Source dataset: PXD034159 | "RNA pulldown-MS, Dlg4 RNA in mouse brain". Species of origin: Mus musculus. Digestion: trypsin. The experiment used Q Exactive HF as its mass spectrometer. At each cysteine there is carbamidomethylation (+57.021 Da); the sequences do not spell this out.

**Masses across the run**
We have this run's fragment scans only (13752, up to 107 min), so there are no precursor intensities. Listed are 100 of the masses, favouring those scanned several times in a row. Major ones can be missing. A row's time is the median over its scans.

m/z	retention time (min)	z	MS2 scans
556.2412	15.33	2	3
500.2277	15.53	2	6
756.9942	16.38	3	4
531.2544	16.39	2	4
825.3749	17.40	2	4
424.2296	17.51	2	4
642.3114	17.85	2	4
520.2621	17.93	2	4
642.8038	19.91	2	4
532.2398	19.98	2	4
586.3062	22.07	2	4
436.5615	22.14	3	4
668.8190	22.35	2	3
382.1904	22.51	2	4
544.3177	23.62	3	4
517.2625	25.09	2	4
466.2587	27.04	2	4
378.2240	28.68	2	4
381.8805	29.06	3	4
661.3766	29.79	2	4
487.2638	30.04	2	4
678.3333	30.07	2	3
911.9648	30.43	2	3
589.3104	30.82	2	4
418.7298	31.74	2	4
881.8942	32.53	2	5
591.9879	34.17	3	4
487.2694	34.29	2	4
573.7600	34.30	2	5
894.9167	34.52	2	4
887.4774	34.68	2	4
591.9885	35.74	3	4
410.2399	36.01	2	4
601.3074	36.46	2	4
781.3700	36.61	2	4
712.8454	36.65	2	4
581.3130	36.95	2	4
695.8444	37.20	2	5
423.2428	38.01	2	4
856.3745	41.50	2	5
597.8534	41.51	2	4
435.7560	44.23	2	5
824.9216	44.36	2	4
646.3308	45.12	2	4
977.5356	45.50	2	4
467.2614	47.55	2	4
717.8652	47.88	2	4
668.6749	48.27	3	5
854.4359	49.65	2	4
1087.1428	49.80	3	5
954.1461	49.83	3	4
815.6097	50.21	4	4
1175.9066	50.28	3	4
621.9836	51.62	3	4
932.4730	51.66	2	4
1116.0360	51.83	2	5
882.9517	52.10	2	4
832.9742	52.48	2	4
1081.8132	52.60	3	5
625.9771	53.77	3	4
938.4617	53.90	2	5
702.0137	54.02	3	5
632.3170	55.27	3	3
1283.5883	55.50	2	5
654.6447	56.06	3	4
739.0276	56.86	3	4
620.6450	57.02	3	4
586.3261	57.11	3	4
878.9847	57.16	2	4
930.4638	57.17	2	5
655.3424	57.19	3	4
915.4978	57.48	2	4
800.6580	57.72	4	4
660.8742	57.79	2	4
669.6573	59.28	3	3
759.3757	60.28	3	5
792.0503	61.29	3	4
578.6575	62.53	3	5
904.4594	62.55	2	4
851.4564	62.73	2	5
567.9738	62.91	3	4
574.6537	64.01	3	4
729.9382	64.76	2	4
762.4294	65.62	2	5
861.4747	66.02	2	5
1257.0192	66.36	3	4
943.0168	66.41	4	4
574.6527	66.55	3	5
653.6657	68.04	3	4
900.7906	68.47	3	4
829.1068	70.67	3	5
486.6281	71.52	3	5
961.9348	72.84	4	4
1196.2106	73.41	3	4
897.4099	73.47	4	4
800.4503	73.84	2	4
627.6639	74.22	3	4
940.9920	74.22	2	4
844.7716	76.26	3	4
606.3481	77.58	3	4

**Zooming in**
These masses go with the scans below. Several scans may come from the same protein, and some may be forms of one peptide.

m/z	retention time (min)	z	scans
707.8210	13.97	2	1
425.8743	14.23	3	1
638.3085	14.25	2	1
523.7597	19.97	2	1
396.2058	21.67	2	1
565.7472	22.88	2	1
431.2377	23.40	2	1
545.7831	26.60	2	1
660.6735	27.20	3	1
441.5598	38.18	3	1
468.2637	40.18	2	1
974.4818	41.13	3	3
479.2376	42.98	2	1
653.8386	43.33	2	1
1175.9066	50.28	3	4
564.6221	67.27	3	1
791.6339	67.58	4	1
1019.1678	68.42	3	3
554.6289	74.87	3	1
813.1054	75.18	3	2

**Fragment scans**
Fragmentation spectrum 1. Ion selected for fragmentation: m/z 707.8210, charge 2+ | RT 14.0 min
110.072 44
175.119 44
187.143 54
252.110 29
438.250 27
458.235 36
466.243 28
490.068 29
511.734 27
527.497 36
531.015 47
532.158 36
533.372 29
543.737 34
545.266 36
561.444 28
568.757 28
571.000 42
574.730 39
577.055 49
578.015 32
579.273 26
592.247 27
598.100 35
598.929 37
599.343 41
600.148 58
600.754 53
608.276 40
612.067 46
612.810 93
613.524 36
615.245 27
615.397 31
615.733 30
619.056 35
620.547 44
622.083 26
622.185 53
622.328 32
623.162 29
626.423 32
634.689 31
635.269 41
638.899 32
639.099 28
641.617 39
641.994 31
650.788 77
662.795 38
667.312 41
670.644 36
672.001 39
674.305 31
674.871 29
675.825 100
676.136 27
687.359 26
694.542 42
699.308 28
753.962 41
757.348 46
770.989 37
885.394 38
Assignment: TINHQM[+15.9949]ESPGER (very high, 99%)
Annotation:
175.119 y_1
458.235 y_4
545.266 y_5
674.305 y_6
543.737 y_9(2+)
600.754 y_10(2+)
466.243 b_4
757.348 y_7-CH4SO
511.734 y_9-CH4SO(2+)
568.757 y_10-CH4SO(2+)
592.247 y_10-NH3(2+)
187.143 a_2
675.825 p-CH4SO(2+)
699.308 p-NH3(2+)
110.072 imm H

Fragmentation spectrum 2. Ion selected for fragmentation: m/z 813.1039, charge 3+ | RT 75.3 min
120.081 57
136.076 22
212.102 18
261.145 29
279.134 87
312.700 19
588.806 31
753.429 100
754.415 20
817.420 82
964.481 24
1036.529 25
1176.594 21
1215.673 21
Assignment: LASPIHPDVVM[+15.9949]LIAFPGDILM[+15.9949]R (low, 60%)
Annotation:
817.420 y_7
964.481 y_8
754.415 y_13(2+)
1176.594 b_11
588.806 b_11(2+)
120.081 imm F

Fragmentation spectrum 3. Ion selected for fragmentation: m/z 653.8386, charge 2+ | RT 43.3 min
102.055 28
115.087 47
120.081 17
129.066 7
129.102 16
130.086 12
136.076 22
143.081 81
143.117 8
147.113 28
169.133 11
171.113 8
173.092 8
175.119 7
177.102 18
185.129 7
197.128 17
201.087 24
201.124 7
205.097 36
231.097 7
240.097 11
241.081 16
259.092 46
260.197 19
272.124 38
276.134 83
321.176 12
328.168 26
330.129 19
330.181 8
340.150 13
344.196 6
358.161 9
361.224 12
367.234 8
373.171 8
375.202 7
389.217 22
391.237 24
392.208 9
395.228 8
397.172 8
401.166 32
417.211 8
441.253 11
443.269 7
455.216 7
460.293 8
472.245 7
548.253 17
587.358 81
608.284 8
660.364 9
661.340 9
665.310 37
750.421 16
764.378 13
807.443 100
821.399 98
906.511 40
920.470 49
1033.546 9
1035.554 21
Assignment: AAEEVGYPVMIK (very high, 99%)
Annotation:
147.113 y_1
260.197 y_2
391.237 y_3
587.358 y_5
750.421 y_6
807.443 y_7
906.511 y_8
1035.554 y_9
143.081 b_2
272.124 b_3
401.166 b_4
129.102 y_1-H2O
130.086 y_1-NH3
115.087 a_2
373.171 a_4
328.168 internal PVM
330.129 internal AEE
340.150 internal EEV-H2O
358.161 internal EEV
417.211 internal VGYP
441.253 internal PVMI
102.055 imm E
136.076 imm Y

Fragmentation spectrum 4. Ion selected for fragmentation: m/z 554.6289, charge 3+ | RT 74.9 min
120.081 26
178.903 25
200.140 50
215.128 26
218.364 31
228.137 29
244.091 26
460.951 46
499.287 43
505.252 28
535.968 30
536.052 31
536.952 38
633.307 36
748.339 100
Assignment: NLLVTM[+15.9949]LIDQLCGR (high, 90%)
Annotation:
505.252 y_4
633.307 y_5
748.339 y_6
228.137 b_2
200.140 a_2
244.091 internal DQ

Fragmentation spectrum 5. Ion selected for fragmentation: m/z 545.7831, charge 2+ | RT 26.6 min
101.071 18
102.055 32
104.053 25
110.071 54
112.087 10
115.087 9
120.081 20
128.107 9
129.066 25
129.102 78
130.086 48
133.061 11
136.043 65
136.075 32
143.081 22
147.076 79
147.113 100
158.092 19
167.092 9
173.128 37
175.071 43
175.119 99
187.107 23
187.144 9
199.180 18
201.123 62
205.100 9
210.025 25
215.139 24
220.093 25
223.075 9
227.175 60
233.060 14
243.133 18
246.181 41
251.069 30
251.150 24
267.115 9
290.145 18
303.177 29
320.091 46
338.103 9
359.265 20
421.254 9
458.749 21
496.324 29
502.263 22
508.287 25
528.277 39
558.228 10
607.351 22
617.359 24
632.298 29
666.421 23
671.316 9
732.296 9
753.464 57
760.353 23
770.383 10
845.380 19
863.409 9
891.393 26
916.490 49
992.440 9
Assignment: SSM[+31.9898]SGLHLVK (high, 90%)
Annotation:
147.113 y_1
246.181 y_2
359.265 y_3
496.324 y_4
753.464 y_7
916.490 y_8
458.749 y_8(2+)
502.263 y_9(2+)
175.071 b_2
338.103 b_3
732.296 b_7
845.380 b_8
129.102 y_1-H2O
130.086 y_1-NH3
320.091 b_3-H2O
147.076 a_2
421.254 internal GLHL
104.053 imm M
110.071 imm H

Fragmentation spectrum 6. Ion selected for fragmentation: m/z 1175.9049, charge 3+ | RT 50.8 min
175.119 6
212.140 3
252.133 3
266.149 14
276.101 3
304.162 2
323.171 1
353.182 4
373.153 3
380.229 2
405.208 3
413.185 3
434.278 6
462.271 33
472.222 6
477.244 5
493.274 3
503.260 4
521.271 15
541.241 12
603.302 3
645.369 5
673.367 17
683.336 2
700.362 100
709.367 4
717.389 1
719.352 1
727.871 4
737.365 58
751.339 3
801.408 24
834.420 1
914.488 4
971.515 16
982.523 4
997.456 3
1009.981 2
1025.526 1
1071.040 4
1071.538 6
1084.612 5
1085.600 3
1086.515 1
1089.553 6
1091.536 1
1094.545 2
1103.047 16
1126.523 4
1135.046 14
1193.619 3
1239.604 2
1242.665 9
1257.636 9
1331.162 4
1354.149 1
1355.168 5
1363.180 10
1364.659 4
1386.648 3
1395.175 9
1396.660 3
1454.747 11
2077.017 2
Assignment: unidentified

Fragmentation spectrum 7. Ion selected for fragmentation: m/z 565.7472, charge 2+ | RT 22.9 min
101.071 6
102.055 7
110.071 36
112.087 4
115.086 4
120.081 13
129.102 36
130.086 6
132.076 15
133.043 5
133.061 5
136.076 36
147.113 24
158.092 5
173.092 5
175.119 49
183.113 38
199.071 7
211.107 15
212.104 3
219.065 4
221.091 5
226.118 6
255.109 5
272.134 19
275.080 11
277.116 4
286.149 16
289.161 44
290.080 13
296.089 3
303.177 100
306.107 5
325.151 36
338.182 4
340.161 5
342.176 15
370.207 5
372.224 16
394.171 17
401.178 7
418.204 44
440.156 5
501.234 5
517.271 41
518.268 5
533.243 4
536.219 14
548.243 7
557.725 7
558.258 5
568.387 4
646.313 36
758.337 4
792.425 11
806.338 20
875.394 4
Assignment: [-17.0265]-QVNCEVDQR (very high, 99%)
Annotation:
175.119 y_1
303.177 y_2
418.204 y_3
517.271 y_4
646.313 y_5
806.338 y_6
211.107 b_2
325.151 b_3
158.092 y_1-NH3
286.149 y_2-NH3
401.178 y_3-NH3
501.234 y_8-H2O(2+)
183.113 a_2
275.080 internal NC
290.080 internal CE
101.071 imm Q
102.055 imm E
112.087 imm R-NH3
133.043 imm C(cam)

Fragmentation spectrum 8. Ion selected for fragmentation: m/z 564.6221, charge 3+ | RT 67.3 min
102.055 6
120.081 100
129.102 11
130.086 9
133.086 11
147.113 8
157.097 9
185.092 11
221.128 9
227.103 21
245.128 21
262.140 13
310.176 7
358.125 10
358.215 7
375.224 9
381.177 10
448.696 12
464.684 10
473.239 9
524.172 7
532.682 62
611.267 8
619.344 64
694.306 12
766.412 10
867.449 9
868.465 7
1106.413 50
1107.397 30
Assignment: SPEPEATLTFPFLDK (very high, 99%)
Annotation:
147.113 y_1
262.140 y_2
375.224 y_3
619.344 y_5
310.176 y_5(2+)
766.412 y_6
185.092 b_2
611.267 b_6
129.102 y_1-H2O
130.086 y_1-NH3
694.306 b_7-H2O
157.097 a_2
227.103 internal PE
245.128 internal FP
473.239 internal PFLD
102.055 imm E
120.081 imm F

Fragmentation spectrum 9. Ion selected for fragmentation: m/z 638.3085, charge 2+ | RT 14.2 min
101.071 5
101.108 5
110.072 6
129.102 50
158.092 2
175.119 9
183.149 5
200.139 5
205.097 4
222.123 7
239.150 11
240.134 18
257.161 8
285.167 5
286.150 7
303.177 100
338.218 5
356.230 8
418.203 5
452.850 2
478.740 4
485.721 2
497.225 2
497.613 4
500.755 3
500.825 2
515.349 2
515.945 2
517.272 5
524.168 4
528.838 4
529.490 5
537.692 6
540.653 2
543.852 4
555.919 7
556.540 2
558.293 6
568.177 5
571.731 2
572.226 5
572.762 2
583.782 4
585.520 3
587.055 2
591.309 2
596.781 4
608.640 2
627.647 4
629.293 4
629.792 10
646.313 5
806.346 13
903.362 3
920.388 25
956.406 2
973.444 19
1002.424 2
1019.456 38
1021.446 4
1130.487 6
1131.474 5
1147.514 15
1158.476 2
Against scan 7, this peptide measures about 145.12 Da heavier. Recurring here: that scan's y_1, y_2, y_3, y_4, y_5 and y_6. Moved by the same mass: that scan's b_2 to 356.230 (b_3 here).
Assignment: KQVNCEVDQR (very high, 99%)
Annotation:
175.119 y_1
303.177 y_2
418.203 y_3
517.272 y_4
646.313 y_5
806.346 y_6
920.388 y_7
1019.456 y_8
1147.514 y_9
257.161 b_2
356.230 b_3
973.444 b_8
158.092 y_1-NH3
285.167 y_2-H2O
286.150 y_2-NH3
903.362 y_7-NH3
1002.424 y_8-NH3
1130.487 y_9-NH3
239.150 b_2-H2O
240.134 b_2-NH3
338.218 b_3-H2O
956.406 b_8-NH3
101.108 a_1
629.792 p-NH3(2+)
101.071 imm Q

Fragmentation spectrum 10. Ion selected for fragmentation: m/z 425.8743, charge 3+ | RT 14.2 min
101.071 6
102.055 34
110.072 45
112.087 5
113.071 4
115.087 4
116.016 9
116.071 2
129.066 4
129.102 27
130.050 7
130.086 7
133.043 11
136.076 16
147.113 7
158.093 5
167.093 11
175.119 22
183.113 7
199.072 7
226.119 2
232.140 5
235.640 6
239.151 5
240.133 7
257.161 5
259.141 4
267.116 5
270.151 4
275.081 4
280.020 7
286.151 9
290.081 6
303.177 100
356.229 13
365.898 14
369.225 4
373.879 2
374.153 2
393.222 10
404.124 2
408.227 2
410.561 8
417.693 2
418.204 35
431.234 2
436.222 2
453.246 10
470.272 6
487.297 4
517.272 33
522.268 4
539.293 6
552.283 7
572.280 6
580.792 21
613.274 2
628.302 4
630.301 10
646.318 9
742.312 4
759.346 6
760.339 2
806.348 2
Same neutral mass as scan 9, at another charge and at about the same time. Shared peaks include that scan's b_2, b_3, y_1, y_2, y_3, y_4, y_5 and y_6.
Assignment: KQVNCEVDQR (very high, 99%)
Annotation:
175.119 y_1
303.177 y_2
418.204 y_3
517.272 y_4
259.141 y_4(2+)
646.318 y_5
806.348 y_6
257.161 b_2
356.229 b_3
470.272 b_4
235.640 b_4(2+)
630.301 b_5
759.346 b_6
158.093 y_1-NH3
286.151 y_2-NH3
628.302 y_5-H2O
239.151 b_2-H2O
240.133 b_2-NH3
453.246 b_4-NH3
613.274 b_5-NH3
742.312 b_6-NH3
275.081 internal NC
290.081 internal CE
404.124 internal NCE
101.071 imm Q
102.055 imm E
112.087 imm R-NH3
133.043 imm C(cam)

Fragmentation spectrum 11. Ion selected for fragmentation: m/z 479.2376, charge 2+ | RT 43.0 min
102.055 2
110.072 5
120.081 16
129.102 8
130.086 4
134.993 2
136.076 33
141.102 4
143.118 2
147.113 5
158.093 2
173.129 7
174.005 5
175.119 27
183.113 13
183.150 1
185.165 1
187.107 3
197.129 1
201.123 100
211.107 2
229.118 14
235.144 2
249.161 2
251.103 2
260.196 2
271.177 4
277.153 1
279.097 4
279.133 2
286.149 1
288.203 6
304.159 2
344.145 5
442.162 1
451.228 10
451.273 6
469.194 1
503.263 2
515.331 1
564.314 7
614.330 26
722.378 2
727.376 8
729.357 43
Assignment: not identified

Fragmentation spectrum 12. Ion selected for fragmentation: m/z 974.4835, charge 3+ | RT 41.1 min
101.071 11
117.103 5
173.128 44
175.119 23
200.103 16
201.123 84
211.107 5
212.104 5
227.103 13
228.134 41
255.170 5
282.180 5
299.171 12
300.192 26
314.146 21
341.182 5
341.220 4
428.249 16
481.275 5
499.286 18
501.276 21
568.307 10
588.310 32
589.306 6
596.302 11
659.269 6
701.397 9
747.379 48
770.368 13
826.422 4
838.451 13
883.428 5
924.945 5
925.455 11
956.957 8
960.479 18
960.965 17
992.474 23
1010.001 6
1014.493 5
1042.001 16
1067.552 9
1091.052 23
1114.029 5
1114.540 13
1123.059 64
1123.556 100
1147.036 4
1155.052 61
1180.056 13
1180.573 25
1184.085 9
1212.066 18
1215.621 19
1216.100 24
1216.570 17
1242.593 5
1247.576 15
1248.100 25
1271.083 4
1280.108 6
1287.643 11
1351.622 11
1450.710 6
Assignment: SLVQANPEVAM[+15.9949]DSIVHM[+15.9949]TQHISPTQR (very high, 99%)
Annotation:
175.119 y_1
501.276 y_4
588.310 y_5
701.397 y_6
838.451 y_7
1067.552 y_9
1450.710 y_12
883.428 y_15(2+)
956.957 y_16(2+)
992.474 y_17(2+)
1042.001 y_18(2+)
1155.052 y_20(2+)
1212.066 y_21(2+)
1247.576 y_22(2+)
201.123 b_2
300.192 b_3
428.249 b_4
499.286 b_5
1010.001 y_18-CH4SO(2+)
1123.059 y_20-CH4SO(2+)
282.180 b_3-H2O
481.275 b_5-H2O
596.302 b_6-NH3
173.128 a_2
200.103 internal QA
212.104 internal NP
227.103 internal PE
228.134 internal VQ
299.171 internal VQA
314.146 internal QAN
341.220 internal LVQ
659.269 internal PEVAM[+15.9949]D
101.071 imm Q
1123.556 y_20-CH4SO(2+) iso1

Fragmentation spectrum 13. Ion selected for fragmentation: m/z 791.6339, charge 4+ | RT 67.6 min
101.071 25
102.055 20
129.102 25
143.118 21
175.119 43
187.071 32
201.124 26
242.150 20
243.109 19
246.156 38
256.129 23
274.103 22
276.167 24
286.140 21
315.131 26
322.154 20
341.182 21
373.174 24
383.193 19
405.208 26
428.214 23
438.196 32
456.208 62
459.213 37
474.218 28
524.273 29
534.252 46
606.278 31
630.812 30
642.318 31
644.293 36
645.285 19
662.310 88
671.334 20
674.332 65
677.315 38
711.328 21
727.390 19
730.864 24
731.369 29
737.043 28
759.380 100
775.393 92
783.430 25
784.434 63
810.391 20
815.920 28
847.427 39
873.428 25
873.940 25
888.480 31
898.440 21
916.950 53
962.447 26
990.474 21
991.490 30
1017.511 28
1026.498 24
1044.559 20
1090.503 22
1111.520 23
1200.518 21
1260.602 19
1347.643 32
Assignment: EGSLSPASVSSDTLSDLGISGLQDGLAFHM[+15.9949]R (very high, 99%)
Annotation:
175.119 y_1
322.154 y_2
459.213 y_3
606.278 y_4
677.315 y_5
847.427 y_7
962.447 y_8
1090.503 y_9
1260.602 y_11
630.812 y_11(2+)
1347.643 y_12
674.332 y_12(2+)
730.864 y_13(2+)
759.380 y_14(2+)
815.920 y_15(2+)
873.428 y_16(2+)
916.950 y_17(2+)
187.071 b_2
274.103 b_3
474.218 b_5
642.318 b_7
783.430 y_7-CH4SO
456.208 b_5-H2O
711.328 b_8-H2O
810.391 b_9-H2O
1200.518 b_13-H2O
102.055 a_1
201.124 internal SL
242.150 internal LQ
256.129 internal SPA
286.140 internal DLG
373.174 internal SDLG
101.071 imm Q
731.369 y_13(2+) iso1

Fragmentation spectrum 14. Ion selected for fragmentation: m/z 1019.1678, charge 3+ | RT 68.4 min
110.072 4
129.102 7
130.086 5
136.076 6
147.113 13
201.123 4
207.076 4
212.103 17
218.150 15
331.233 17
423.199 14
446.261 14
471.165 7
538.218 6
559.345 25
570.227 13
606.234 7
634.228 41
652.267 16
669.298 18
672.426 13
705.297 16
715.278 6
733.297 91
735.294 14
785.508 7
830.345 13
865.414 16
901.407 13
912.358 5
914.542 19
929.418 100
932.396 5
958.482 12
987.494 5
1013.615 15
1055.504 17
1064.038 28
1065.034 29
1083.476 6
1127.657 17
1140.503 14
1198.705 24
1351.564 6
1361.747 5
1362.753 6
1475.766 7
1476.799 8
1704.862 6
Assignment: M[+15.9949]ADHYVPVPGGPNNNN[+0.9840]YANVELILDIAK (moderate, 65%); alternatively M[+15.9949]ADHYVPVPGGPNN[+0.9840]NNYANVELILDIAK (very low, 10%); alternatively M[+15.9949]ADHYVPVPGGPNNN[+0.9840]NYANVELILDIAK (very low, 10%); alternatively M[+15.9949]ADHYVPVPGGPN[+0.9840]NNNYANVELILDIAK (very low, 5%)
The site of the modification is ambiguous.
Annotation under the best match:
147.113 y_1
218.150 y_2
331.233 y_3
446.261 y_4
559.345 y_5
672.426 y_6
785.508 y_7
914.542 y_8
1013.615 y_9
1127.657 y_10
1198.705 y_11
1361.747 y_12
1476.799 y_13
1704.862 y_15
958.482 y_17(2+)
1064.038 y_20(2+)
471.165 b_4
634.228 b_5
733.297 b_6
830.345 b_7
929.418 b_8
1083.476 b_10
1140.503 b_11
129.102 y_1-H2O
130.086 y_1-NH3
201.123 y_2-NH3
570.227 b_5-CH4SO
669.298 b_6-CH4SO
715.278 b_6-H2O
865.414 b_8-CH4SO
606.234 a_5
705.297 a_6
212.103 internal PN
423.199 internal PGGPN
110.072 imm H
136.076 imm Y
1362.753 y_12 iso1

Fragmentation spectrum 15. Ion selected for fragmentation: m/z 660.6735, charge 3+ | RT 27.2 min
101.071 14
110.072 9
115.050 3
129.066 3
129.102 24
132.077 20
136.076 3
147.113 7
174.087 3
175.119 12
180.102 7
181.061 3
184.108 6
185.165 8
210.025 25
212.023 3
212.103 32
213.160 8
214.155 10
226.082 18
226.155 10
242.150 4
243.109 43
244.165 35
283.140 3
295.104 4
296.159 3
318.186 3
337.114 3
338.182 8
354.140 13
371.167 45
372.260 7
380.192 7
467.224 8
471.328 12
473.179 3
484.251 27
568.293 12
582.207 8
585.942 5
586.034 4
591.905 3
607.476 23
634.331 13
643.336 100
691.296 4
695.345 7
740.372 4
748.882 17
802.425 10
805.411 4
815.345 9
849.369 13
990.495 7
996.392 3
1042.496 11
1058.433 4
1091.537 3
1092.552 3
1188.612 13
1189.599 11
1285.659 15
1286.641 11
Assignment: NQQIPNPPTSTSEDVKPK (very high, 99%)
Annotation:
147.113 y_1
244.165 y_2
372.260 y_3
471.328 y_4
802.425 y_7
1188.612 y_11
1285.659 y_12
643.336 y_12(2+)
748.882 y_14(2+)
243.109 b_2
371.167 b_3
484.251 b_4
695.345 b_6
990.495 b_9
129.102 y_1-H2O
226.155 y_2-H2O
634.331 y_12-H2O(2+)
740.372 y_14-NH3(2+)
226.082 b_2-NH3
354.140 b_3-NH3
467.224 b_4-NH3
184.108 internal PN-CO
212.103 internal PN
214.155 internal QI-CO
242.150 internal QI
296.159 internal PPT
101.071 imm Q

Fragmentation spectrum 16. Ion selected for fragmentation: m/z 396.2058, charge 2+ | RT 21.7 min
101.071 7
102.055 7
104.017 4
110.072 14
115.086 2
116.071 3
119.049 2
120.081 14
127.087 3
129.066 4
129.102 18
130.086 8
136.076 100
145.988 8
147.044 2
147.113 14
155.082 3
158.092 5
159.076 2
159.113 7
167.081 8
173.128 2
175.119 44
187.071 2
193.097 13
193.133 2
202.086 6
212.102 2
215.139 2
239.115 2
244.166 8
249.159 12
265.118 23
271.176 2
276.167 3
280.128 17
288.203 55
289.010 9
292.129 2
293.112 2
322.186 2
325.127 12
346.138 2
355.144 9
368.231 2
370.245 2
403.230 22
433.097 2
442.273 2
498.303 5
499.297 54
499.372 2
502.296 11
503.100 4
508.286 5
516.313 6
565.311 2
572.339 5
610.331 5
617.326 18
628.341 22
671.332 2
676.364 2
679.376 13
Assignment: YEGGPLR (very high, 99%)
Annotation:
175.119 y_1
288.203 y_2
442.273 y_4
499.297 y_5
628.341 y_6
293.112 b_2
158.092 y_1-NH3
271.176 y_2-NH3
368.231 y_3-NH3
610.331 y_6-H2O
265.118 a_2
127.087 internal GP-CO
155.082 internal GP
159.076 internal EG-CO
187.071 internal EG
212.102 internal GGP
102.055 imm E
136.076 imm Y

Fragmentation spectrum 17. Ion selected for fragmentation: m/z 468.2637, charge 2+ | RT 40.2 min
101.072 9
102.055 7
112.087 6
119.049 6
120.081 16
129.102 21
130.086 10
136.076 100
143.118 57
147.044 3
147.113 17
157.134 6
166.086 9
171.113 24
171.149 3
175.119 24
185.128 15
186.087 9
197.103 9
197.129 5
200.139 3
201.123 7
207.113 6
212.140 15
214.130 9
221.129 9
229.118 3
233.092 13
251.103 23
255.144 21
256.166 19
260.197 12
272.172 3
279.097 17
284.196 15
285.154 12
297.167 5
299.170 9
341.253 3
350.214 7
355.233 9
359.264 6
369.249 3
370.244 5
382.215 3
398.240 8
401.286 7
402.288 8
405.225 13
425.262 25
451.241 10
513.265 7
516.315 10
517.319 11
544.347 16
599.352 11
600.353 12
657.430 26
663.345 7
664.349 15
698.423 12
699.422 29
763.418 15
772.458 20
Assignment: YDLGQVIK (very high, 99%)
Annotation:
147.113 y_1
260.197 y_2
359.264 y_3
544.347 y_5
657.430 y_6
772.458 y_7
279.097 b_2
129.102 y_1-H2O
130.086 y_1-NH3
341.253 y_3-H2O
251.103 a_2
285.154 internal GQV
299.170 internal LGQ
398.240 internal LGQV
101.072 imm Q
136.076 imm Y

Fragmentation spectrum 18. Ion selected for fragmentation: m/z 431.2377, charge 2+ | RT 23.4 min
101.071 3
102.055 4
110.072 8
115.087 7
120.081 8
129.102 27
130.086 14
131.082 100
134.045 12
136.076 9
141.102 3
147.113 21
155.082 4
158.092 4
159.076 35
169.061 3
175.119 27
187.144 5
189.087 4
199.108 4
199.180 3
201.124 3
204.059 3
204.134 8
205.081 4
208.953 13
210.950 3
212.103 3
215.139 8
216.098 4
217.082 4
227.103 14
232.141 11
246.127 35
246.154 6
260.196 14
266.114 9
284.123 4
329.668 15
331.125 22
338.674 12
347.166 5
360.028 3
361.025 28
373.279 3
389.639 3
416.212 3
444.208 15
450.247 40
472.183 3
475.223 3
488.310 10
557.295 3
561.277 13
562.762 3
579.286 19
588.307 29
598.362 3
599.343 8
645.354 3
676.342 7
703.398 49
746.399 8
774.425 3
Assignment: SASQDLIK (very high, 99%)
Annotation:
147.113 y_1
260.196 y_2
373.279 y_3
488.310 y_4
703.398 y_6
774.425 y_7
159.076 b_2
129.102 y_1-H2O
130.086 y_1-NH3
598.362 y_5-H2O
599.343 y_5-NH3
131.082 a_2
331.125 internal SQD
444.208 internal SQDL
101.071 imm Q
Probably co-isolated: EGPEGFAR (2+), giving y_1 175.119, y_2 246.154, b_3 284.123, y_4 450.247, y_5 579.286, y_6 676.342

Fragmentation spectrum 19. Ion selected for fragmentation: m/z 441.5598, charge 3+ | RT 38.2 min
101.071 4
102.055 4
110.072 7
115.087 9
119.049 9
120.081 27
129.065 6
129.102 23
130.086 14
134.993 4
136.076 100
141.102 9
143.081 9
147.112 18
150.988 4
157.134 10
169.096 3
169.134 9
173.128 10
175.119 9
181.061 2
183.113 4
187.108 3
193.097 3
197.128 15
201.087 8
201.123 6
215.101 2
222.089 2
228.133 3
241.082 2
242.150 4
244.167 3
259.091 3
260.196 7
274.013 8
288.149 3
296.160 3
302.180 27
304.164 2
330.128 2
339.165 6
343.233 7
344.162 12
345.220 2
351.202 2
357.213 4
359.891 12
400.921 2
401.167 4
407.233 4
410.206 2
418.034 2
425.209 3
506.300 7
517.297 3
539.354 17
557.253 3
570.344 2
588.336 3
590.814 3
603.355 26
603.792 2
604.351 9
Against scan 3, the neutral mass is about 15.99 Da heavier. The peaks in common include that scan's b_2, b_4, y_1 and y_2. Moved by the same mass: that scan's y_3 to 407.233, y_5 to 603.355.
Assignment: AAEEVGYPVM[+15.9949]IK (very high, 99%)
Annotation:
147.112 y_1
260.196 y_2
407.233 y_3
506.300 y_4
603.355 y_5
302.180 y_5(2+)
143.081 b_2
401.167 b_4
557.253 b_6
129.102 y_1-H2O
130.086 y_1-NH3
343.233 y_3-CH4SO
539.354 y_5-CH4SO
115.087 a_2
169.134 internal PV-CO
197.128 internal PV
201.087 internal AE
241.082 internal EE-H2O
259.091 internal EE
330.128 internal AEE
344.162 internal PVM[+15.9949]
102.055 imm E
136.076 imm Y

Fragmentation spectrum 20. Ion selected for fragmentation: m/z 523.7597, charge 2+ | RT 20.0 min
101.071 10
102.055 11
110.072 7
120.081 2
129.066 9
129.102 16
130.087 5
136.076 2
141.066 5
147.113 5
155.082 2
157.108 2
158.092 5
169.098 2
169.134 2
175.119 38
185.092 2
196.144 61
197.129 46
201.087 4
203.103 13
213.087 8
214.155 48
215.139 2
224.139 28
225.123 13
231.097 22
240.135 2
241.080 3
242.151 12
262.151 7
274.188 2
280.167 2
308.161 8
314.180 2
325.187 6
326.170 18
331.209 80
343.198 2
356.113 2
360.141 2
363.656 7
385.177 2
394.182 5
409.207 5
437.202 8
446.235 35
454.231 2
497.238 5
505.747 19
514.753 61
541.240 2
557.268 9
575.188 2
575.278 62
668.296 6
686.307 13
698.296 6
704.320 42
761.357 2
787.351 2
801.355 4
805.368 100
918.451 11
Assignment: QLTEEDGVR (very high, 99%)
Annotation:
175.119 y_1
274.188 y_2
331.209 y_3
446.235 y_4
575.278 y_5
704.320 y_6
805.368 y_7
918.451 y_8
242.151 b_2
343.198 b_3
157.108 y_1-H2O
158.092 y_1-NH3
314.180 y_3-NH3
557.268 y_5-H2O
686.307 y_6-H2O
787.351 y_7-H2O
394.182 y_7-H2O(2+)
224.139 b_2-H2O
225.123 b_2-NH3
325.187 b_3-H2O
326.170 b_3-NH3
454.231 b_4-H2O
698.296 b_6-H2O
101.071 a_1
214.155 a_2
514.753 p-H2O(2+)
197.129 internal LT-H2O
203.103 internal TE-CO
213.087 internal TE-H2O
215.139 internal LT
231.097 internal TE
360.141 internal TEE
102.055 imm E

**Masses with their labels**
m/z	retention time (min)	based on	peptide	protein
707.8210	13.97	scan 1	TINHQM[+15.9949]ESPGER	Limch1
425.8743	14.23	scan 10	KQVNCEVDQR	Acaca
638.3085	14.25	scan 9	KQVNCEVDQR	Acaca
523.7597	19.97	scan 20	QLTEEDGVR	Acaca
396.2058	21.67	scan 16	YEGGPLR	Caskin1
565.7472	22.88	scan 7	[-17.0265]-QVNCEVDQR	Acaca
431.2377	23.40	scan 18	SASQDLIK	Limch1
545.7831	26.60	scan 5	SSM[+31.9898]SGLHLVK	Acaca
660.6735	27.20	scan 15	NQQIPNPPTSTSEDVKPK	Limch1
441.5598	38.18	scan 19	AAEEVGYPVM[+15.9949]IK	Acaca
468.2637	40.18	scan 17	YDLGQVIK	Camkv
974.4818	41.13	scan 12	SLVQANPEVAM[+15.9949]DSIVHM[+15.9949]TQHISPTQR	Acaca
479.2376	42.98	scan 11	not assigned	-
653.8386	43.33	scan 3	AAEEVGYPVMIK	Acaca
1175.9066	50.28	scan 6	not assigned	-
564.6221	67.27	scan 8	SPEPEATLTFPFLDK	Limch1
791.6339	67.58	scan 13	EGSLSPASVSSDTLSDLGISGLQDGLAFHM[+15.9949]R	Acaca
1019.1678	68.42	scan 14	M[+15.9949]ADHYVPVPGGPNNNN[+0.9840]YANVELILDIAK (site uncertain)	Acaca
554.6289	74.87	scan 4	NLLVTM[+15.9949]LIDQLCGR	Acaca
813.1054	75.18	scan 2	LASPIHPDVVM[+15.9949]LIAFPGDILM[+15.9949]R (uncertain)	Slc1a2, if the peptide is right

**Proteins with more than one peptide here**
- Scans 1, 8, 15 and 18: 4 peptides of LIM and calponin homology domains-containing protein 1 (Limch1, Q3UH68). These scans cover residues 377-384, 719-733, 942-959 and 966-977 of its 1057 residues.
- Scans 3, 4, 5, 7, 9, 10, 12, 13, 14, 19 and 20: 9 peptides of Acetyl-CoA carboxylase 1 (Acaca, Q5SWU9). These scans cover residues 45-85, 170-197, 299-310, 1037-1050, 1337-1346, 2276-2284 and 2305-2330 of its 2345 residues.